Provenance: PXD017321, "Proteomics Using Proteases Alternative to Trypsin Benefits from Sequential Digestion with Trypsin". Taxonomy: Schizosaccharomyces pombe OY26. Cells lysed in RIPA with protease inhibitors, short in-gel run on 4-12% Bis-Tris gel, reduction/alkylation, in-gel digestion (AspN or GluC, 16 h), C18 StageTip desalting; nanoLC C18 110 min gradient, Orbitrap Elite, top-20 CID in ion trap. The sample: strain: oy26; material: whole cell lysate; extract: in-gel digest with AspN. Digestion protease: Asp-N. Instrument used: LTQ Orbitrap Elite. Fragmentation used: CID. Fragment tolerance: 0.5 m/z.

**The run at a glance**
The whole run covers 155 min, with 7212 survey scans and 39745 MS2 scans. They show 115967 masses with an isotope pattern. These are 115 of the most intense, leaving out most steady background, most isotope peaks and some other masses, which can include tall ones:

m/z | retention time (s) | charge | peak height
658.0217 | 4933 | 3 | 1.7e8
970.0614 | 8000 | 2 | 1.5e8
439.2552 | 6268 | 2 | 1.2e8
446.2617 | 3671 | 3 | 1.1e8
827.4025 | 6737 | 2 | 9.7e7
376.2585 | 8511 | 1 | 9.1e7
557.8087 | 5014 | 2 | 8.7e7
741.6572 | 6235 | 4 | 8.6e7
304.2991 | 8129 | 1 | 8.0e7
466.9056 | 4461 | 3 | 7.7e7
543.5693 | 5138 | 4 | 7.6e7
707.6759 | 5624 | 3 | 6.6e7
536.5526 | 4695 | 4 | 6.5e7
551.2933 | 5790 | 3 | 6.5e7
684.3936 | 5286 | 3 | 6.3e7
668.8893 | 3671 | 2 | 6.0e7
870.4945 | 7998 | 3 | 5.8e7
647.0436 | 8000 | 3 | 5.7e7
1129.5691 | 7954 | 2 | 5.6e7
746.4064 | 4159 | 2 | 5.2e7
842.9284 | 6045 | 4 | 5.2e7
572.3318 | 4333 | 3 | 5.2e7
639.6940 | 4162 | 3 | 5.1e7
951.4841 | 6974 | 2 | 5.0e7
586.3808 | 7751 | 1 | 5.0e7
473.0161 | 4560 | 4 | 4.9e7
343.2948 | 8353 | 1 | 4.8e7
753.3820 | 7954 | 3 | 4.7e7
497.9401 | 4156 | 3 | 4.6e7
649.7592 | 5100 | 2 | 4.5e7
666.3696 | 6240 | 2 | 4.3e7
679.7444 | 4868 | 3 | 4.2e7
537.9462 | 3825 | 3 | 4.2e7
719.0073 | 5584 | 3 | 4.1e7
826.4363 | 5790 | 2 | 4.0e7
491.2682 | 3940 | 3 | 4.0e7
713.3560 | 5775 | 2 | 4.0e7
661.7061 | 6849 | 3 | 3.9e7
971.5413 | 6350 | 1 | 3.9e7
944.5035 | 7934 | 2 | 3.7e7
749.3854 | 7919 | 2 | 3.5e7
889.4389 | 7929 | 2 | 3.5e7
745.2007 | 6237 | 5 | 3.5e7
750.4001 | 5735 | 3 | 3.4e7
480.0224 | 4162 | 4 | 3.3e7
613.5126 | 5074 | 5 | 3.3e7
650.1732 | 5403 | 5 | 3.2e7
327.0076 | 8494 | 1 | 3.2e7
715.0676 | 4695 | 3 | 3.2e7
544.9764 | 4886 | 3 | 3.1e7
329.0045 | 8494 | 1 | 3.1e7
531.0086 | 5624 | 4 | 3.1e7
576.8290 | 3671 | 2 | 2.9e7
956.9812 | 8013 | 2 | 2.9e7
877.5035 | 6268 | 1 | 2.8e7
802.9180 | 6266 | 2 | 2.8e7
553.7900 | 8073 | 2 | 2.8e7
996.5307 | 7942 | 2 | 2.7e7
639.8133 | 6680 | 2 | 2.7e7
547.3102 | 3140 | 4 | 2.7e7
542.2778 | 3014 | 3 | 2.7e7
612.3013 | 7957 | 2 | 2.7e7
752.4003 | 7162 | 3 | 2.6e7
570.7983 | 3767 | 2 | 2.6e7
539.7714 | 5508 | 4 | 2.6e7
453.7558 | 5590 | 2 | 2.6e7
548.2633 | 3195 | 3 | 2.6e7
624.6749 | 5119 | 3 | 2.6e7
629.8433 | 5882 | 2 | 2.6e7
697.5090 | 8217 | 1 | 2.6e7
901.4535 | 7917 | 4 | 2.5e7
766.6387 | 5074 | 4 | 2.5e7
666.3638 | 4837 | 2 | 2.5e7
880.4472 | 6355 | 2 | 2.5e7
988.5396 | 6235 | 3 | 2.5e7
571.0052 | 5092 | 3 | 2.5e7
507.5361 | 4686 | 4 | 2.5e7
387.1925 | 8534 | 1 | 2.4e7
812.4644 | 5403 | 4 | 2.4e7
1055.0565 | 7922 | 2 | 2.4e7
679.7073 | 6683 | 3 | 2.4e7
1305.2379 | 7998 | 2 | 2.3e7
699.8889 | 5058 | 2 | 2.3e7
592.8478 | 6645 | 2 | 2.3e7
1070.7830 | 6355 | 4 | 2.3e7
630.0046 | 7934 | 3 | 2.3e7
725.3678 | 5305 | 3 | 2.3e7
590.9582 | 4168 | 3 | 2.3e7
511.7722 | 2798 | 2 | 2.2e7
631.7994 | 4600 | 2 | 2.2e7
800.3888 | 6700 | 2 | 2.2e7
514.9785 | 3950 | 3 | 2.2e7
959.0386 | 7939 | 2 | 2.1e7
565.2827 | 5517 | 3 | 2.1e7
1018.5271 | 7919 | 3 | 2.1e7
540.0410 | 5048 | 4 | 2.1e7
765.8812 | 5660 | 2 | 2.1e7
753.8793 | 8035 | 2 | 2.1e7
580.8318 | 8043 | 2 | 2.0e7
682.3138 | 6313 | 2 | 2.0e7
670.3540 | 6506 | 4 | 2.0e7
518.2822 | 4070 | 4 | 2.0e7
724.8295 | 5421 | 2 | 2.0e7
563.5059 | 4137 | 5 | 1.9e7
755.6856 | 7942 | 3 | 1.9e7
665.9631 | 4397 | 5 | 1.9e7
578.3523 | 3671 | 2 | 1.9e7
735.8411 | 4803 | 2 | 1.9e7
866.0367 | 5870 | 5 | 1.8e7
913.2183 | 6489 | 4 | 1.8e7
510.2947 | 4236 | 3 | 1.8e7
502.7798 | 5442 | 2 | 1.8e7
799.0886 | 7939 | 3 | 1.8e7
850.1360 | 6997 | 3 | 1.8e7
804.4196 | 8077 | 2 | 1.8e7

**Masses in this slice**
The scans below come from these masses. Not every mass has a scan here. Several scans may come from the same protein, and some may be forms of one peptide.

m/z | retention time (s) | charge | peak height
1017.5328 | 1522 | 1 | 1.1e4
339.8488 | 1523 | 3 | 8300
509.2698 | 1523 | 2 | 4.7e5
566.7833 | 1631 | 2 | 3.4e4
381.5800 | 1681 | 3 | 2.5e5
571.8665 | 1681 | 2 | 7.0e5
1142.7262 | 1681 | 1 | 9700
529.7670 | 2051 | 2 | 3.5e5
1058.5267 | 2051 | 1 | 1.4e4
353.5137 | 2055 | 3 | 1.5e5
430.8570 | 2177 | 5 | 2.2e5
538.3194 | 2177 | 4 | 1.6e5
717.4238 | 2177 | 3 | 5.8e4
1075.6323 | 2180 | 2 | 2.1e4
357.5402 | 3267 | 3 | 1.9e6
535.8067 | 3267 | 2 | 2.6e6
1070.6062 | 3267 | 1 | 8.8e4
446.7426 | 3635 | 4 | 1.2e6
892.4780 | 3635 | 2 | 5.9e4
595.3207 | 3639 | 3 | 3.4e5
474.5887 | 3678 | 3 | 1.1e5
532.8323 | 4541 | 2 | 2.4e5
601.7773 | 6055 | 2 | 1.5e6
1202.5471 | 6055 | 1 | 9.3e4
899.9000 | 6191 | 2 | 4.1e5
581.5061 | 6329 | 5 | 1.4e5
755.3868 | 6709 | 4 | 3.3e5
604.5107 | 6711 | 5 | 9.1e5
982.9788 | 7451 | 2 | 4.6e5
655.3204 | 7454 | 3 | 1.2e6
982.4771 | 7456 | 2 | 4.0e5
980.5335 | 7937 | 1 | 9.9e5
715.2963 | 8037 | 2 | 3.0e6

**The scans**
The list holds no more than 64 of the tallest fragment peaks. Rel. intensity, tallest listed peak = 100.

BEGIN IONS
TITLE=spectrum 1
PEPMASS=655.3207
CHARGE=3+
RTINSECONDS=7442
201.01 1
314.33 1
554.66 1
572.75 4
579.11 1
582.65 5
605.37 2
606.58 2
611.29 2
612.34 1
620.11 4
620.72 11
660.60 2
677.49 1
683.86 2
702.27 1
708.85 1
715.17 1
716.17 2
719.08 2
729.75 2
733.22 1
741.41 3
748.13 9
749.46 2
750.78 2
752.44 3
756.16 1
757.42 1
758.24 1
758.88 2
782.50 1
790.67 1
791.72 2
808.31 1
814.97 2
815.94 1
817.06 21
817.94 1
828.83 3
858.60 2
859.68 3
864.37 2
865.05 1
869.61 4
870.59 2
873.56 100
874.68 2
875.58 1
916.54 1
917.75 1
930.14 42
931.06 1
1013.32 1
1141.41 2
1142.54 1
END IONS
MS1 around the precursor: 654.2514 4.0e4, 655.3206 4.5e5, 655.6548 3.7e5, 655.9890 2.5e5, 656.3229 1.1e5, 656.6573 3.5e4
Fragment annotation:
750.78,y12^2+
1141.41,b9
752.44,b12^2+
817.06,b13^2+
873.56,b14^2+
930.14,b15^2+
620.72,b15^3+
741.41,y12-H2O^2+
858.60,y14-H2O^2+
1142.54,b9 M+1
Proposed peptides:
#1 DDSFFKC(+57.02)IQKAYEILS [99%]
Protein: Zuotin (zuo1, Q9Y7I8)

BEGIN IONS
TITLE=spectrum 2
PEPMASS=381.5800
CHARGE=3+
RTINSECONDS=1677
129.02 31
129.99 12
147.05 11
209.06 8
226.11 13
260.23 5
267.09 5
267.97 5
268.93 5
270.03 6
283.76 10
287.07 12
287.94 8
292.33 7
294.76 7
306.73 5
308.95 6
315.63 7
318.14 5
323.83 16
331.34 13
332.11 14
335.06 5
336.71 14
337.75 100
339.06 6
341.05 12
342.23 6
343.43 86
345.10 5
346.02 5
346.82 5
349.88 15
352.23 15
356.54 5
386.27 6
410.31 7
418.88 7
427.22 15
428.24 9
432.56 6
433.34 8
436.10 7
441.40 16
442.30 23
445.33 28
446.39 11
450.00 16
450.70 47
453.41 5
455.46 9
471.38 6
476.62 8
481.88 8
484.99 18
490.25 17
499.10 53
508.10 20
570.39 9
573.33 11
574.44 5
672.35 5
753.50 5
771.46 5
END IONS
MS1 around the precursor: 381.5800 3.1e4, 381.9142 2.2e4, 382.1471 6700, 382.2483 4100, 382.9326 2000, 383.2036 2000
Fragment annotation:
147.05,y1
260.23,y2
331.34,y3
445.33,y4
573.33,y5
287.07,y5^2+
672.35,y6
336.71,y6^2+
771.46,y7
386.27,y7^2+
450.70,y8^2+
343.43,y9^3+
471.38,b4
570.39,b5
349.88,b6^2+
442.30,b8^2+
499.10,b9^2+
129.02,y1-H2O
427.22,y4-H2O
226.11,b2-H2O
446.39,y4 M+1
574.44,y5 M+1
Proposed peptides:
#1 DKKVVKNALK [99%]
Protein: Zuotin (zuo1, Q9Y7I8)

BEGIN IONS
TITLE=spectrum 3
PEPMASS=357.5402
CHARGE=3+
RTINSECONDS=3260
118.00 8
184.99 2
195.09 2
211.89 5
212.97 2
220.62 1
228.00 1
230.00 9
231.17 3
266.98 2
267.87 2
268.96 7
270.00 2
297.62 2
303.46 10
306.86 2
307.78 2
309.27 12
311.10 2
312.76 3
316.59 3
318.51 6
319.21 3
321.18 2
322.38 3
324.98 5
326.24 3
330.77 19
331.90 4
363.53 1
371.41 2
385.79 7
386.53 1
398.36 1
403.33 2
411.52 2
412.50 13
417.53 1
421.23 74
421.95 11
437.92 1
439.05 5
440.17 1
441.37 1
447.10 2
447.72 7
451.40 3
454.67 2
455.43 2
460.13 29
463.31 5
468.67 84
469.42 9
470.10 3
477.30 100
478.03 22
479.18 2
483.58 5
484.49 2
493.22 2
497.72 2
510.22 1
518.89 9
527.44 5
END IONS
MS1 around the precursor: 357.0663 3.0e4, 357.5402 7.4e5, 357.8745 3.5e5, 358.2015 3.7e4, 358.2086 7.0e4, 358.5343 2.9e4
Fragment annotation:
118.00,y1
230.00,b2
477.30,b8^2+
421.23,y7^2+ or b7^2+
468.67,b8-H2O^2+ or b8-NH3^2+
Proposed peptides:
#1 DNARLRNLV [99%]
Protein: Zuotin (zuo1, Q9Y7I8)

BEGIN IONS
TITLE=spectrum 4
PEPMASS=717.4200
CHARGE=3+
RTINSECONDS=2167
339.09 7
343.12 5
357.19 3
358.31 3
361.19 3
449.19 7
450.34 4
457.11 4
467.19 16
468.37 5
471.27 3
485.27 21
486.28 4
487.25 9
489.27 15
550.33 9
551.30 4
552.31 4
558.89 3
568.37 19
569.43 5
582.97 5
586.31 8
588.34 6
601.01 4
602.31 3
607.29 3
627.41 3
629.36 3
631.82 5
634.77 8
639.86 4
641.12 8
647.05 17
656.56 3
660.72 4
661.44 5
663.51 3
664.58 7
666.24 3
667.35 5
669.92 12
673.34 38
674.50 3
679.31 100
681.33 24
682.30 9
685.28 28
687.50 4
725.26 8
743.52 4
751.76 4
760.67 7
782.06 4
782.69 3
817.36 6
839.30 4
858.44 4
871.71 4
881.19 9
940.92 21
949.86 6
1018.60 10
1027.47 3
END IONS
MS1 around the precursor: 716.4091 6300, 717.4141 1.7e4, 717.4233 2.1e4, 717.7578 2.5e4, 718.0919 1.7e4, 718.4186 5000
Fragment annotation:
858.44,y7
550.33,y9^2+
782.69,y13^2+
647.05,b11^2+
881.19,b15^2+
673.34,y17-H2O^3+ or b17-H2O^3+
679.31,y17^3+ or b17^3+
940.92,b16-H2O^2+ or b16-NH3^2+
1018.60,y17^2+ or b17^2+
Proposed peptides:
#1 DTEQIKKAHLKKVLKHHP [99%]
Protein: Zuotin (zuo1, Q9Y7I8)

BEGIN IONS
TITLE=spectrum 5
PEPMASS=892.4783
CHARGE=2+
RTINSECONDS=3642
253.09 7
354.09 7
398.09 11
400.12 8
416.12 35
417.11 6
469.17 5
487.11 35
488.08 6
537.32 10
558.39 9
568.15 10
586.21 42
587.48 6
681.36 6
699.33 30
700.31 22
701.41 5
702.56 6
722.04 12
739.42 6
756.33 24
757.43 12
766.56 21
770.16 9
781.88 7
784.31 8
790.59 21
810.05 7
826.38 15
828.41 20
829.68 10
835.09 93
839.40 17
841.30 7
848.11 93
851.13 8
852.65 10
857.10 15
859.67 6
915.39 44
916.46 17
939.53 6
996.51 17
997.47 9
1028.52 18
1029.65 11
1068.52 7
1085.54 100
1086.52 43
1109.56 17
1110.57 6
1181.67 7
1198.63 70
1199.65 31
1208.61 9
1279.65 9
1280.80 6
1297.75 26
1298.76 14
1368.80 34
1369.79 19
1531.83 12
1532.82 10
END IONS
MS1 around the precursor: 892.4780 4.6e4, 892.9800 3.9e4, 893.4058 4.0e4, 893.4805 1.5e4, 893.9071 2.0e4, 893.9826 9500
Fragment annotation:
537.32,y4
700.31,y5
828.41,y6
915.39,y7
1028.52,y8
1085.54,y9
1198.63,y10
1297.75,y11
1368.80,y12
1531.83,y13
766.56,y13^2+
835.09,y14^2+
253.09,b2
416.12,b3
487.11,b4
586.21,b5
699.33,b6
756.33,b7
702.56,b12^2+
848.11,b14^2+
1068.52,y9-NH3
1181.67,y10-NH3
1279.65,y11-H2O
398.09,b3-H2O
469.17,b4-H2O
568.15,b5-H2O
681.36,b6-H2O
417.11,b3 M+1
488.08,b4 M+1
701.41,y5 M+1
757.43,b7 M+1
916.46,y7 M+1
1029.65,y8 M+1
1086.52,y9 M+1
1199.65,y10 M+1
1280.80,y11-H2O M+1
1298.76,y11 M+1
1369.79,y12 M+1
1532.82,y13 M+1
Proposed peptides:
#1 DHYAVLGLSKYRYKA [99%]
Protein: Zuotin (zuo1, Q9Y7I8)

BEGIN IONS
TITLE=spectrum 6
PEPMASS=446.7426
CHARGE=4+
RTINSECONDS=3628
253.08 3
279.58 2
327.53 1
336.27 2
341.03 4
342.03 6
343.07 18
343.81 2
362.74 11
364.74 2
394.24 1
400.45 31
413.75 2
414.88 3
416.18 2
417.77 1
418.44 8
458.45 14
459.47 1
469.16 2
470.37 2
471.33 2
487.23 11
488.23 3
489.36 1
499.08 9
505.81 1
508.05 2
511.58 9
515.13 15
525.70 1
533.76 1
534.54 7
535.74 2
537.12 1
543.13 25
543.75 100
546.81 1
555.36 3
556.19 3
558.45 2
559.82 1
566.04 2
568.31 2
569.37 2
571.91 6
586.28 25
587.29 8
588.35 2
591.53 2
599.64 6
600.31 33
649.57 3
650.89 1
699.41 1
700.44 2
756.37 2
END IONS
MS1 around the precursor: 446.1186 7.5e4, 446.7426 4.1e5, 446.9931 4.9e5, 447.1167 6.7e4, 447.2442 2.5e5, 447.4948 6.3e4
The same neutral mass as scan 5, at another charge and at about the same time. Recurring here: scan 5's b2, b3, b4, b5, b7 and y5.
Fragment annotation:
700.44,y5
414.88,y6^2+
458.45,y7^2+
515.13,y8^2+
543.75,y9^2+
362.74,y9^3+
600.31,y10^2+
400.45,y10^3+
649.57,y11^2+
511.58,y13^3+
253.08,b2
416.18,b3
487.23,b4
586.28,b5
756.37,b7
568.31,b5-H2O
488.23,b4 M+1
587.29,b5 M+1
Proposed peptides:
#1 DHYAVLGLSKYRYKA [99%]
Protein: Zuotin (zuo1, Q9Y7I8)

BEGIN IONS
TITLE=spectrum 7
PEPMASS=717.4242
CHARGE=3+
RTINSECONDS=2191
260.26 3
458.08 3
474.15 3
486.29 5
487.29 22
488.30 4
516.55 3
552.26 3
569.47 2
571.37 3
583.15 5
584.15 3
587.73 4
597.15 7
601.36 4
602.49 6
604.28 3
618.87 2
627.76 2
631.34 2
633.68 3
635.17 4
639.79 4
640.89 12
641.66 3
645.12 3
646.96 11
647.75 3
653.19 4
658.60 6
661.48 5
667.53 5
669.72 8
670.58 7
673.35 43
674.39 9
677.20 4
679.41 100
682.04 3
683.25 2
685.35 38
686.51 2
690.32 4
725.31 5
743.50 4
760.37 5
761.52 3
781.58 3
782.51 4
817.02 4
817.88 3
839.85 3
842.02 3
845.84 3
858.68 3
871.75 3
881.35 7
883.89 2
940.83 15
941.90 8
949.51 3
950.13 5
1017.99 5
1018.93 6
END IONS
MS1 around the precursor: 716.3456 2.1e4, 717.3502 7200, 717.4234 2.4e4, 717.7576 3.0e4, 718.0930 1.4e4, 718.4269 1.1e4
Fragment annotation:
631.34,y5
782.51,y13^2+
474.15,b4
646.96,b11^2+
940.83,b16-H2O^2+
673.35,y17-H2O^3+ or b17-H2O^3+
679.41,y17^3+ or b17^3+
Proposed peptides:
#1 DTEQIKKAHLKKVLKHHP [90%]
Protein: Zuotin (zuo1, Q9Y7I8)

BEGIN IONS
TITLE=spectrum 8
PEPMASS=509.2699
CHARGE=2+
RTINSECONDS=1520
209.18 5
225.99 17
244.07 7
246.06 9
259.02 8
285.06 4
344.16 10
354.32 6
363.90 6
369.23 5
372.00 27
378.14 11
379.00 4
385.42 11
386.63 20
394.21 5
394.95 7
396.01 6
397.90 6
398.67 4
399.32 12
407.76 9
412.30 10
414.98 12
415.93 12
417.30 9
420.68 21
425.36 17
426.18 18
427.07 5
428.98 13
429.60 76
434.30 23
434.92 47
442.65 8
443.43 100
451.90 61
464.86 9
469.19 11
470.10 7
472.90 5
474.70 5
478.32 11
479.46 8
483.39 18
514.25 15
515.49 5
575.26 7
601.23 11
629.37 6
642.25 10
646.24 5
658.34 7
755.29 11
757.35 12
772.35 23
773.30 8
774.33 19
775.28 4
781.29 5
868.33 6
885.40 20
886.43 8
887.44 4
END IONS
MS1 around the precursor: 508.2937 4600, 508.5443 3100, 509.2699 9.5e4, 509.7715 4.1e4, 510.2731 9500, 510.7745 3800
Fragment annotation:
246.06,y2
575.26,y6
646.24,y7
774.33,y8
451.90,y9^2+
244.07,b2
514.25,b5
601.23,b6
658.34,b7
772.35,b8
885.40,b9
757.35,y8-NH3
225.99,b2-H2O
426.18,b4-NH3
755.29,b8-NH3
868.33,b9-NH3
344.16,a3
443.43,b9^2+ or b4
427.07,b4-NH3 M+1
773.30,b8 M+1
775.28,y8 M+1
886.43,b9 M+1
Proposed peptides:
#1 DKKAASGNIN [99%]
Protein: Zuotin (zuo1, Q9Y7I8)

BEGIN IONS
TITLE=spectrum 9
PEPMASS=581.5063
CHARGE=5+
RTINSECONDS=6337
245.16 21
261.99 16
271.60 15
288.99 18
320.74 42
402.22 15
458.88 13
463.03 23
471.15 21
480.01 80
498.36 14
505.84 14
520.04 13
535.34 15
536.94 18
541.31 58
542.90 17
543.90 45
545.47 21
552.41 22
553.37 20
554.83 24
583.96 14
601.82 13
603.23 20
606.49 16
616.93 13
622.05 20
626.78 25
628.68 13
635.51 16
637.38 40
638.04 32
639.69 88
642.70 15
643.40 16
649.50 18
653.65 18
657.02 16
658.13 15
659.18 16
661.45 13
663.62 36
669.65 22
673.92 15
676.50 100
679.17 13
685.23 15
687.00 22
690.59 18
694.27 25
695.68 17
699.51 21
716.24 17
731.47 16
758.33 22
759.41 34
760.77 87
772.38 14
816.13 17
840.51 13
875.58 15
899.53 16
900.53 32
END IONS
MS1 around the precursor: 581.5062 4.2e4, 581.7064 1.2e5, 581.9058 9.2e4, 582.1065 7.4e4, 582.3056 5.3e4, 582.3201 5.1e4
Fragment annotation:
606.49,y4
480.01,y7^2+
637.38,y10^2+
758.33,y12^2+
875.58,y14^2+
760.77,y18^3+
759.41,b12^2+
816.13,b13^2+
Proposed peptides:
#1 DSFFKC(+57.02)IQKAYEILSDPVRRRQF [90%]
Protein: Zuotin (zuo1, Q9Y7I8)

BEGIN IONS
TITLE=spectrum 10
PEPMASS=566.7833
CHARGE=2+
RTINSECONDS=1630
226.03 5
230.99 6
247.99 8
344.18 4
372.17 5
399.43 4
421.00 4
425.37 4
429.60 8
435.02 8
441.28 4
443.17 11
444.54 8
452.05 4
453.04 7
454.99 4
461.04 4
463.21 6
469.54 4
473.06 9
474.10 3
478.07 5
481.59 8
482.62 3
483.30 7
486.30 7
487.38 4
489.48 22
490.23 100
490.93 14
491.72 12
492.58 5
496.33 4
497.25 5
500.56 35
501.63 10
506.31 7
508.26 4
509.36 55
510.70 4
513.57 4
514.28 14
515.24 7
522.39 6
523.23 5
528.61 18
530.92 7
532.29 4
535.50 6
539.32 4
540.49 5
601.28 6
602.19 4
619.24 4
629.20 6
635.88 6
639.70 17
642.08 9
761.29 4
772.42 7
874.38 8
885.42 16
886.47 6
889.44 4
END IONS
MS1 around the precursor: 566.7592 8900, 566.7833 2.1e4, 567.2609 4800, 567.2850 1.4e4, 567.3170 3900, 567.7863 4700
Against scan 8, the neutral mass is about 115.03 Da heavier. Recurring here: that scan's b5, b8 and b9. Moved by the same mass, divided by the ion's charge: that scan's y7 to 761.29 (y8 here), y8 to 889.44 (y9 here), y9^2+ to 509.36 (y10^2+ here).
Fragment annotation:
247.99,y2
532.29,y5
619.24,y6
761.29,y8
889.44,y9
509.36,y10^2+
372.17,b3
443.17,b4
514.28,b5
772.42,b8
885.42,b9
230.99,y2-NH3
226.03,b2-H2O
497.25,b5-NH3
500.56,b10^2+ or y10-H2O^2+
886.47,b9 M+1
Proposed peptides:
#1 DKKAASGNIND [99%]
Protein: Zuotin (zuo1, Q9Y7I8)

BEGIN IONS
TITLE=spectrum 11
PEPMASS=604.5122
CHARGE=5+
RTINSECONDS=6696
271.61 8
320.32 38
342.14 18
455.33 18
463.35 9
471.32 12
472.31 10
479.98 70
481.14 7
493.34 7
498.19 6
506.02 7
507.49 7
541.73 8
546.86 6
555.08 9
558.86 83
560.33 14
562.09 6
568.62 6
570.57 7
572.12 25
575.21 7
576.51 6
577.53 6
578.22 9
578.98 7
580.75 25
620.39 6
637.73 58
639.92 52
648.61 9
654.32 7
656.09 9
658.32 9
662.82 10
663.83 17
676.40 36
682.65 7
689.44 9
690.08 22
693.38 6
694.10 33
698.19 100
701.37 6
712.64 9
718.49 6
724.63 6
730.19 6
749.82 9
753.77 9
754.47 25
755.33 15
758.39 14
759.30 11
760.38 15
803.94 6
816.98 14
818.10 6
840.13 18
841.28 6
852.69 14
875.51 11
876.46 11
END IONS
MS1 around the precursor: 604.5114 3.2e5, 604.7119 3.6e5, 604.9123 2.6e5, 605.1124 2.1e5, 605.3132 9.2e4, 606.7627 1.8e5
Compared with scan 9, this peptide measures about 115.03 Da heavier. Recurring here: scan 9's y7^2+, y10^2+, y12^2+ and y14^2+. Shifted by that mass, divided by the ion's charge: scan 9's b12^2+ to 816.98 (b13^2+ here).
Fragment annotation:
479.98,y7^2+
637.73,y10^2+
694.10,y11^2+
758.39,y12^2+
840.13,y13^2+
875.51,y14^2+
816.98,b13^2+
Proposed peptides:
#1 DDSFFKC(+57.02)IQKAYEILSDPVRRRQF [90%]
Protein: Zuotin (zuo1, Q9Y7I8)

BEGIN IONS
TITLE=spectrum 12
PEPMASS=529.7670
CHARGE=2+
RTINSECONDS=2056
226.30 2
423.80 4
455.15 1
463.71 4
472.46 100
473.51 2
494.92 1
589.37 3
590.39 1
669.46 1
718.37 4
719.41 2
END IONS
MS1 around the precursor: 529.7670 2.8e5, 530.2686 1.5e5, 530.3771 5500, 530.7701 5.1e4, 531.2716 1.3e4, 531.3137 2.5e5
Fragment annotation:
589.37,y4
718.37,y5
423.80,y6^2+
472.46,y7^2+
590.39,y4 M+1
719.41,y5 M+1
Proposed peptides:
#1 DPKEWKQQ [99%]
Protein: Zuotin (zuo1, Q9Y7I8)

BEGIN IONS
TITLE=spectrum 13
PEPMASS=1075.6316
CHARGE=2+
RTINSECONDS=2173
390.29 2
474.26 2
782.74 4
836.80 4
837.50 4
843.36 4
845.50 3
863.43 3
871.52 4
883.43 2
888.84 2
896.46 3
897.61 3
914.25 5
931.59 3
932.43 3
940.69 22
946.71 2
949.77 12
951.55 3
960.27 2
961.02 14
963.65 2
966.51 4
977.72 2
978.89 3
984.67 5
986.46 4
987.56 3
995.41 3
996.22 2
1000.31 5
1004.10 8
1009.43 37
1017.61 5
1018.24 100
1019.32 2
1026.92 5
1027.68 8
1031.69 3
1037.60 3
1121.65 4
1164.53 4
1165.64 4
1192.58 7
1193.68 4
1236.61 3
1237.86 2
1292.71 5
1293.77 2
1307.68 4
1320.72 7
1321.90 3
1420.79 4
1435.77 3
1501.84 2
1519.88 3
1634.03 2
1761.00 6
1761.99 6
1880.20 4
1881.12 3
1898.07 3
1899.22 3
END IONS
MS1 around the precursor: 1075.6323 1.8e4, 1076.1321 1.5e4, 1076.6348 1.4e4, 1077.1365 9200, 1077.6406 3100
Fragment annotation:
986.46,y8
1236.61,y10
1307.68,y11
1435.77,y12
843.36,b7
1164.53,b10
1292.71,b11
1420.79,b12
1519.88,b13
1761.00,b15
1898.07,b16
949.77,b16^2+
896.46,b8-H2O
1501.84,b13-H2O
940.69,b16-H2O^2+
1018.24,y17^2+ or b17^2+
1293.77,b11 M+1
1761.99,b15 M+1
1899.22,b16 M+1
Proposed peptides:
#1 DTEQIKKAHLKKVLKHHP [99%]
Protein: Zuotin (zuo1, Q9Y7I8)

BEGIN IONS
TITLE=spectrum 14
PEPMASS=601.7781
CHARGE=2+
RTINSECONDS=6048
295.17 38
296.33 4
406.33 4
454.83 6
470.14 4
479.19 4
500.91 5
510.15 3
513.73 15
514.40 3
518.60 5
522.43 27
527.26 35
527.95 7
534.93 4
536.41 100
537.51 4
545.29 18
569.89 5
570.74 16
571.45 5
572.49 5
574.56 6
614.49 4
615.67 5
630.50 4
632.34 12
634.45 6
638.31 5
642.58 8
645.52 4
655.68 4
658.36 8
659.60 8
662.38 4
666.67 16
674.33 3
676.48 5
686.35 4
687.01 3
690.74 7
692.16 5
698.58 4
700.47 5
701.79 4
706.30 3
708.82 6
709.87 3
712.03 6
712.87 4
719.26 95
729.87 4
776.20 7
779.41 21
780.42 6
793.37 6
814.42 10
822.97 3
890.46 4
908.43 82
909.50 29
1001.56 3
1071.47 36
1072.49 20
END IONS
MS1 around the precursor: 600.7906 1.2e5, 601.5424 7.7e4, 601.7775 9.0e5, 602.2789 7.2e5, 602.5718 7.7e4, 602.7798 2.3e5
Fragment annotation:
295.17,y2
658.36,y5
814.42,y6
545.29,b4
632.34,b5
779.41,b6
908.43,b7
1071.47,b8
536.41,b8^2+
406.33,y3-H2O
527.26,b4-H2O
890.46,b7-H2O
780.42,b6 M+1
909.50,b7 M+1
1072.49,b8 M+1
Proposed peptides:
#1 DSWRSFEYL [99%]
Protein: Zuotin (zuo1, Q9Y7I8)

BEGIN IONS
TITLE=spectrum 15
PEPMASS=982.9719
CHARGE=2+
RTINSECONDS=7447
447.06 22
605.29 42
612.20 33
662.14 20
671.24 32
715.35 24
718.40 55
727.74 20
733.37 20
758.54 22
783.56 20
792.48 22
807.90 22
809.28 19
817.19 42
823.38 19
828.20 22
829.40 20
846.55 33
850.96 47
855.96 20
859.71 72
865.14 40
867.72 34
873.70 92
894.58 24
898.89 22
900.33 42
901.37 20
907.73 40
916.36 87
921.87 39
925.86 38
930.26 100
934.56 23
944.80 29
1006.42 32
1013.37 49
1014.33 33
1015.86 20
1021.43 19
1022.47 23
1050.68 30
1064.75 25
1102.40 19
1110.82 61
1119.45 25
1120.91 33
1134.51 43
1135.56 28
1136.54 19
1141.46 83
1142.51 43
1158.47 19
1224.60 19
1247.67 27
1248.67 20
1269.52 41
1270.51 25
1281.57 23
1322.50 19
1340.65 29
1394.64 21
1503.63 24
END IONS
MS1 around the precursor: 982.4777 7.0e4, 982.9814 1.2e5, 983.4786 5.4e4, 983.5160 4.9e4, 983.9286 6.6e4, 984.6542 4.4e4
Fragment annotation:
823.38,y7
1224.60,y10
867.72,y14^2+
612.20,b5
900.33,b7
1013.37,b8
1141.46,b9
1269.52,b10
1340.65,b11
1503.63,b12
447.06,b4-H2O
1322.50,b11-H2O
901.37,b7 M+1
1014.33,b8 M+1
1142.51,b9 M+1
1270.51,b10 M+1
Proposed peptides:
#1 DDSFFKC(+57.02)IQKAYEILS picked at isotope +1 [75%]
#2 DDSFFKC(+57.02)IQ(+0.98)KAYEILS [10%]
#3 something else [15%]
Protein: Zuotin (zuo1, Q9Y7I8)

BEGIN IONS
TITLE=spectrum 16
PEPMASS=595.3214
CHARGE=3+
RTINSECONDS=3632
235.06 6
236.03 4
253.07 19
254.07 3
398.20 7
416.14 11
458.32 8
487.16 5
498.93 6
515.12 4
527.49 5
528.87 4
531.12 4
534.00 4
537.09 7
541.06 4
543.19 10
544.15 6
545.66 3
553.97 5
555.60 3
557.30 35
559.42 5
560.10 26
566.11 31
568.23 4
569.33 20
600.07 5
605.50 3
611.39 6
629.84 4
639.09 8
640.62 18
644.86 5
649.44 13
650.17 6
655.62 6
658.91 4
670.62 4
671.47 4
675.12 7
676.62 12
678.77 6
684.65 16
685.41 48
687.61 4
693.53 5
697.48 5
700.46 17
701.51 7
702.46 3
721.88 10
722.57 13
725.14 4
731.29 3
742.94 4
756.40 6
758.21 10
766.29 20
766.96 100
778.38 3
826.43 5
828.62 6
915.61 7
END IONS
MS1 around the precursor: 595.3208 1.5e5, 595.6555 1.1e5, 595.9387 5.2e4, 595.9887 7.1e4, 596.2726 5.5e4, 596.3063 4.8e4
Same neutral mass as scan 5, at another charge and at about the same time. Shared peaks include scan 5's b2, b3, b4, b7, y5, y7 and y13^2+.
Fragment annotation:
700.46,y5
915.61,y7
458.32,y7^2+
649.44,y11^2+
684.65,y12^2+
766.29,y13^2+
557.30,y14^3+
253.07,b2
416.14,b3
487.16,b4
756.40,b7
566.11,b14^3+
640.62,y11-H2O^2+
568.23,b5-H2O
543.19,y9^2+ or b10^2+
701.51,y5 M+1
Proposed peptides:
#1 DHYAVLGLSKYRYKA [99%]
Protein: Zuotin (zuo1, Q9Y7I8)

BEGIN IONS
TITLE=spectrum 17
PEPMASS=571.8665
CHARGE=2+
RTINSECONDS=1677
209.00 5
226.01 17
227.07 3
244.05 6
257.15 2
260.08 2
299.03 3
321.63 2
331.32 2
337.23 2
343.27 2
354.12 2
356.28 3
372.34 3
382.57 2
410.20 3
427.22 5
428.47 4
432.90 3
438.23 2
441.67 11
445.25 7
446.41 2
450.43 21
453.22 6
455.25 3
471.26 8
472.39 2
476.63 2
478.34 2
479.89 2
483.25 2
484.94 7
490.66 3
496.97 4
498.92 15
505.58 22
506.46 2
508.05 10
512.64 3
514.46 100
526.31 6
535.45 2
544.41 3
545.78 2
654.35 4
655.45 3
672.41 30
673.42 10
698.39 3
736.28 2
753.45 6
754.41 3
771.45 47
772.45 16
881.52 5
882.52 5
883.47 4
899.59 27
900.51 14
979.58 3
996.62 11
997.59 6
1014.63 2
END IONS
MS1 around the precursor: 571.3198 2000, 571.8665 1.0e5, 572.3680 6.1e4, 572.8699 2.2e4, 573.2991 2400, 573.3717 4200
The same neutral mass as scan 2, in a different charge state and at about the same time. The peaks in common include that scan's b4, b9^2+, y2, y3, y4, y6, y7 and y8^2+.
Fragment annotation:
260.08,y2
331.32,y3
445.25,y4
672.41,y6
771.45,y7
899.59,y8
450.43,y8^2+
514.46,y9^2+
244.05,b2
372.34,b3
471.26,b4
698.39,b6
883.47,b8
996.62,b9
498.92,b9^2+
427.22,y4-H2O
753.45,y7-H2O
881.52,y8-H2O
226.01,b2-H2O
354.12,b3-H2O
453.22,b4-H2O
979.58,b9-NH3
446.41,y4 M+1
472.39,b4 M+1
673.42,y6 M+1
772.45,y7 M+1
900.51,y8 M+1
997.59,b9 M+1
Proposed peptides:
#1 DKKVVKNALK [99%]
Protein: Zuotin (zuo1, Q9Y7I8)

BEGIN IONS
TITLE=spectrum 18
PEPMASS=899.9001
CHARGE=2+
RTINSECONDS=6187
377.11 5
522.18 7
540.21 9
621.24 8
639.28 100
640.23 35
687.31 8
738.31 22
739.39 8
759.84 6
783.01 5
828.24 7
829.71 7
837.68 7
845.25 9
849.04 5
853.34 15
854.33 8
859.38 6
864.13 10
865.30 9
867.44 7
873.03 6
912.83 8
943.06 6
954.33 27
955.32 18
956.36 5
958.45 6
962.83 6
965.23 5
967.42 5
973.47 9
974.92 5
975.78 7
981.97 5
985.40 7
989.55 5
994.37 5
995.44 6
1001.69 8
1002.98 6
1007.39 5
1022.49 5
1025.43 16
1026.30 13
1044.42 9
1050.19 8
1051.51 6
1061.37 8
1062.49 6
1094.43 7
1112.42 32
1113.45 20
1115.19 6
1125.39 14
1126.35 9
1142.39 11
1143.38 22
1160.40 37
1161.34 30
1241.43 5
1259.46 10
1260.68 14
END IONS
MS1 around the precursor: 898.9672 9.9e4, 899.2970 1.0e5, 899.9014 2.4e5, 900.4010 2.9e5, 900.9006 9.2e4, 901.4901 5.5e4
Fragment annotation:
639.28,y6
738.31,y7
853.34,y8
954.33,y9
1025.43,y10
1112.42,y11
1259.46,y12
377.11,b3
540.21,b4
687.31,b5
845.25,b7
1061.37,b9
1160.40,b10
1007.39,y10-H2O
1094.43,y11-H2O
1241.43,y12-H2O
522.18,b4-H2O
828.24,b7-NH3
1044.42,b9-NH3
1142.39,b10-H2O
1143.38,b10-NH3
621.24,y6-H2O or y12-H2O^2+
640.23,y6 M+1
739.39,y7 M+1
854.33,y8 M+1
955.32,y9 M+1
1062.49,b9 M+1
1113.45,y11 M+1
1161.34,b10 M+1
Proposed peptides:
#1 DFNYFSATDVPSAEHV [99%]
Protein: Zuotin (zuo1, Q9Y7I8)

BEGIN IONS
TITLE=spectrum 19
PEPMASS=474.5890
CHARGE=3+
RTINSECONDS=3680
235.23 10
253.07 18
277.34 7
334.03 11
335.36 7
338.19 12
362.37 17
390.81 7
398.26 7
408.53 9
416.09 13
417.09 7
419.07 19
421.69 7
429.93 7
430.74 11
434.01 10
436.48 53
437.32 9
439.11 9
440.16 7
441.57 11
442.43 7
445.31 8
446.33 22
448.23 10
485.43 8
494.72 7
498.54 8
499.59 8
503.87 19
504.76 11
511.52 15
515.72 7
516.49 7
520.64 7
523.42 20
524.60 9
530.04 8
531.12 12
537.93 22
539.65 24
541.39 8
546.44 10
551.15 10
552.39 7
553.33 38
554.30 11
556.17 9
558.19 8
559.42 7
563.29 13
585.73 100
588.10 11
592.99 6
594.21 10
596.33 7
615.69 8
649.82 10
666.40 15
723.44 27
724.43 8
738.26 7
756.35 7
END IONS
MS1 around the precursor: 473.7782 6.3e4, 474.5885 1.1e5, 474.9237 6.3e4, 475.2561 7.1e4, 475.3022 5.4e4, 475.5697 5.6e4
Compared with scan 6, the neutral mass is about 362.20 Da lighter. Shared peaks include scan 6's b2, b3 and b7. Moved by the same mass: scan 6's y5 to 338.19 (y2 here).
Fragment annotation:
338.19,y2
553.33,y4
666.40,y5
723.44,y6
503.87,y9^2+
585.73,y10^2+
436.48,y11^3+
253.07,b2
416.09,b3
756.35,b7
448.23,y3-H2O
362.37,y6^2+ or b10^3+
554.30,y4 M+1
724.43,y6 M+1
Proposed peptides:
#1 DHYAVLGLSKYR [99%]
Protein: Zuotin (zuo1, Q9Y7I8)

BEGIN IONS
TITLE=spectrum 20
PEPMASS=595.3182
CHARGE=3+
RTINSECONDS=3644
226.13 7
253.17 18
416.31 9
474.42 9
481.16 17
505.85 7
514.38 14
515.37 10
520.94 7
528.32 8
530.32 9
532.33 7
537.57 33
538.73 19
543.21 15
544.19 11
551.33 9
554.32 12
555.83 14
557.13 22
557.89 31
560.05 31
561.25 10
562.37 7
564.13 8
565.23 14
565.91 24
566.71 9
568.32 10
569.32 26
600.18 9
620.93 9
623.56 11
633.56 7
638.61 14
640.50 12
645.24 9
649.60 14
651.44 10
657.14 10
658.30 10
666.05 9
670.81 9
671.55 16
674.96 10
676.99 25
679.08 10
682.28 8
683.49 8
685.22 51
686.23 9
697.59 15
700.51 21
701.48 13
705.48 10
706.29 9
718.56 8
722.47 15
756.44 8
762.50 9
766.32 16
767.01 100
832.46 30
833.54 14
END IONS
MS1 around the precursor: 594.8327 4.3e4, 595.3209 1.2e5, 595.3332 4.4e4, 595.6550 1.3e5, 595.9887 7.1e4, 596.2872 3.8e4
Same neutral mass as scan 6, in a different charge state and at about the same time. Shared peaks include that scan's b2, b3, b7, y5, y10^2+ and y11^2+.
Fragment annotation:
537.57,y4
700.51,y5
600.18,y10^2+
649.60,y11^2+
685.22,y12^2+
253.17,b2
416.31,b3
756.44,b7
568.32,b5-H2O
543.21,b10^2+ or y9^2+
Proposed peptides:
#1 DHYAVLGLSKYRYKA [90%]
Protein: Zuotin (zuo1, Q9Y7I8)

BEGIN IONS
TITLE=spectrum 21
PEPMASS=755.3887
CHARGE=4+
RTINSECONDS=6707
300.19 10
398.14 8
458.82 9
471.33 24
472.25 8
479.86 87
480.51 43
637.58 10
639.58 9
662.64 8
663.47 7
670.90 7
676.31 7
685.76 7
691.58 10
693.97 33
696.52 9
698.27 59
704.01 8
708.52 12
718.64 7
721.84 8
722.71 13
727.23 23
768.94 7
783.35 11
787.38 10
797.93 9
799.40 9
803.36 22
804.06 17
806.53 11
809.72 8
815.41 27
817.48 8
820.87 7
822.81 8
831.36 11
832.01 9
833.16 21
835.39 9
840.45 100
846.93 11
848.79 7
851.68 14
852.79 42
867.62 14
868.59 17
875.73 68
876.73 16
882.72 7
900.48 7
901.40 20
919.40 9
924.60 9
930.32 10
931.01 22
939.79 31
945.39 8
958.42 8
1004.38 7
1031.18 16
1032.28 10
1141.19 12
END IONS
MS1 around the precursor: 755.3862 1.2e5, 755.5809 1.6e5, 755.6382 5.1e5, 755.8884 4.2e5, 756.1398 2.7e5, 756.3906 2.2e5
The same neutral mass as scan 11, at another charge and at about the same time. Recurring here: scan 11's y7^2+, y10^2+, y11^2+, y13^2+ and y14^2+.
Fragment annotation:
958.42,y7
479.86,y7^2+
637.58,y10^2+
693.97,y11^2+
840.45,y13^2+
875.73,y14^2+
939.79,y15^2+
803.36,y19^3+
901.40,y21^3+
900.48,b7
670.90,b11^2+
1031.18,b17^2+
Proposed peptides:
#1 DDSFFKC(+57.02)IQKAYEILSDPVRRRQF [90%]
Protein: Zuotin (zuo1, Q9Y7I8)

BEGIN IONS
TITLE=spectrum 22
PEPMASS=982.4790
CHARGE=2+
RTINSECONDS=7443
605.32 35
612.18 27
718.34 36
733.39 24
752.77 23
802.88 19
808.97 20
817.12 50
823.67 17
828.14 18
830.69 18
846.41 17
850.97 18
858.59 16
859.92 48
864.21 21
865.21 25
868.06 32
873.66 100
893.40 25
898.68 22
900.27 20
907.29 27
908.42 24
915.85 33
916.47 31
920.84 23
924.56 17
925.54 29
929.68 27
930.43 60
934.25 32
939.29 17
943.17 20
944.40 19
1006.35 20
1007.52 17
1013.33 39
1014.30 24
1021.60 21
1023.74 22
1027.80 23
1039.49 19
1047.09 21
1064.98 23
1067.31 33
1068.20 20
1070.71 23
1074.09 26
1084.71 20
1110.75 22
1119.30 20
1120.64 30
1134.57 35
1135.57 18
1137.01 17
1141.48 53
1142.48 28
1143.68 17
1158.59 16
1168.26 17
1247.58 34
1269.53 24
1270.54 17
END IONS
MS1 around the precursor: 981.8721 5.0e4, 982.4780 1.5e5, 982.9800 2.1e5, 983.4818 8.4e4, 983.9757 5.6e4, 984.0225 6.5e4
Same neutral mass as scan 1, at another charge and at about the same time. Shared peaks include that scan's b9, b13^2+ and b14^2+.
Fragment annotation:
612.18,b5
900.27,b7
1013.33,b8
1141.48,b9
1269.53,b10
817.12,b13^2+
873.66,b14^2+
1014.30,b8 M+1
1142.48,b9 M+1
1270.54,b10 M+1
Proposed peptides:
#1 DDSFFKC(+57.02)IQKAYEILS [99%]
Protein: Zuotin (zuo1, Q9Y7I8)

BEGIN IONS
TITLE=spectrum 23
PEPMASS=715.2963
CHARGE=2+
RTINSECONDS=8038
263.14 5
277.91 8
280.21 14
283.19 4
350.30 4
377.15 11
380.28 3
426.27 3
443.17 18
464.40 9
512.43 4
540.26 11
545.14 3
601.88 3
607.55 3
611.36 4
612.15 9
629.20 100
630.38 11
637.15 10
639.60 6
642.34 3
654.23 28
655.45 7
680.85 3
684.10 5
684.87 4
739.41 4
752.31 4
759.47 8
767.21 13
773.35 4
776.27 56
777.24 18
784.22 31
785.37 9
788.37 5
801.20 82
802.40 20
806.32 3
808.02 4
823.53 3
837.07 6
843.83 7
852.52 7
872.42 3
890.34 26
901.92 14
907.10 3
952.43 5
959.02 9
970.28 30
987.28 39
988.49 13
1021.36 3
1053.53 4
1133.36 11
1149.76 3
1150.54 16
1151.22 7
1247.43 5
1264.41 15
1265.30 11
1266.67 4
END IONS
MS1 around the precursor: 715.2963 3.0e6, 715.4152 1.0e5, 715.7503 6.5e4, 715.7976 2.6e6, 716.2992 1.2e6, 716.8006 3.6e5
Fragment annotation:
280.21,y2
443.17,y3
629.20,y4
776.27,y5
890.34,y6
1053.53,y7
377.15,b3
540.26,b4
654.23,b5
801.20,b6
987.28,b7
1150.54,b8
1264.41,b9
263.14,y2-NH3
612.15,y4-NH3
872.42,y6-H2O
637.15,b5-NH3
784.22,b6-NH3
970.28,b7-NH3
1133.36,b8-NH3
1247.43,b9-NH3
773.35,a6
630.38,y4 M+1
777.24,y5 M+1
785.37,b6-NH3 M+1
802.40,b6 M+1
1265.30,b9 M+1
Proposed peptides:
#1 DNFYNFWYNF [99%]
Protein: Zuotin (zuo1, Q9Y7I8)

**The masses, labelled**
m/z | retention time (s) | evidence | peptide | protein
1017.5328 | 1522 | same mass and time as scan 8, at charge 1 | DKKAASGNIN | zuo1
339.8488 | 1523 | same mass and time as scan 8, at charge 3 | DKKAASGNIN | zuo1
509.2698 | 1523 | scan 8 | DKKAASGNIN | zuo1
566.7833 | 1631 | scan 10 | DKKAASGNIND | zuo1
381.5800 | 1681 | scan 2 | DKKVVKNALK | zuo1
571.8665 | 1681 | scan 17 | DKKVVKNALK | zuo1
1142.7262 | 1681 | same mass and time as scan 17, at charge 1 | DKKVVKNALK | zuo1
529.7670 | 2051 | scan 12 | DPKEWKQQ | zuo1
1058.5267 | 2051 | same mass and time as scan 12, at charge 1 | DPKEWKQQ | zuo1
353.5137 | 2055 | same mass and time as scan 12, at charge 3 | DPKEWKQQ | zuo1
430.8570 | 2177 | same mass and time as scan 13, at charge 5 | DTEQIKKAHLKKVLKHHP | zuo1
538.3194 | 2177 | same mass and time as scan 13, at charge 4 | DTEQIKKAHLKKVLKHHP | zuo1
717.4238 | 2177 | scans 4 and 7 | DTEQIKKAHLKKVLKHHP | zuo1
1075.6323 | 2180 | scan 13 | DTEQIKKAHLKKVLKHHP | zuo1
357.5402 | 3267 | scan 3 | DNARLRNLV | zuo1
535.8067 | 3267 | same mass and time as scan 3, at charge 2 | DNARLRNLV | zuo1
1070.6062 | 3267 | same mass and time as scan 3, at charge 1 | DNARLRNLV | zuo1
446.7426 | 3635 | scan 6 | DHYAVLGLSKYRYKA | zuo1
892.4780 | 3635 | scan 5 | DHYAVLGLSKYRYKA | zuo1
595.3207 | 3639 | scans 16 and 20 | DHYAVLGLSKYRYKA | zuo1
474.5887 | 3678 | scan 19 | DHYAVLGLSKYR | zuo1
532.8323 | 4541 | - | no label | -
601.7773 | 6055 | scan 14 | DSWRSFEYL | zuo1
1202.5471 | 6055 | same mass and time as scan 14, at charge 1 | DSWRSFEYL | zuo1
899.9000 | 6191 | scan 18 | DFNYFSATDVPSAEHV | zuo1
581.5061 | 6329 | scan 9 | DSFFKC(+57.02)IQKAYEILSDPVRRRQF | zuo1
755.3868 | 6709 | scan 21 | DDSFFKC(+57.02)IQKAYEILSDPVRRRQF | zuo1
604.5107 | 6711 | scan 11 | DDSFFKC(+57.02)IQKAYEILSDPVRRRQF | zuo1
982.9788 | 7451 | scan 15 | DDSFFKC(+57.02)IQKAYEILS picked at isotope +1 (uncertain) | zuo1
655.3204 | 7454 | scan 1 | DDSFFKC(+57.02)IQKAYEILS | zuo1
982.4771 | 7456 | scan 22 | DDSFFKC(+57.02)IQKAYEILS | zuo1
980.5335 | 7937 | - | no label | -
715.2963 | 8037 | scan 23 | DNFYNFWYNF | zuo1

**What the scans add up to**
- Scans 1, 2, 3, 4, 5, 6, 7, 8, 9, 10, 11, 12, 13, 14, 15, 16, 17, 18, 19, 20, 21, 22 and 23: 14 peptides of Zuotin (zuo1, Q9Y7I8). These scans cover residues 89-163, 217-235, 267-275 and 353-378 of its 442 residues.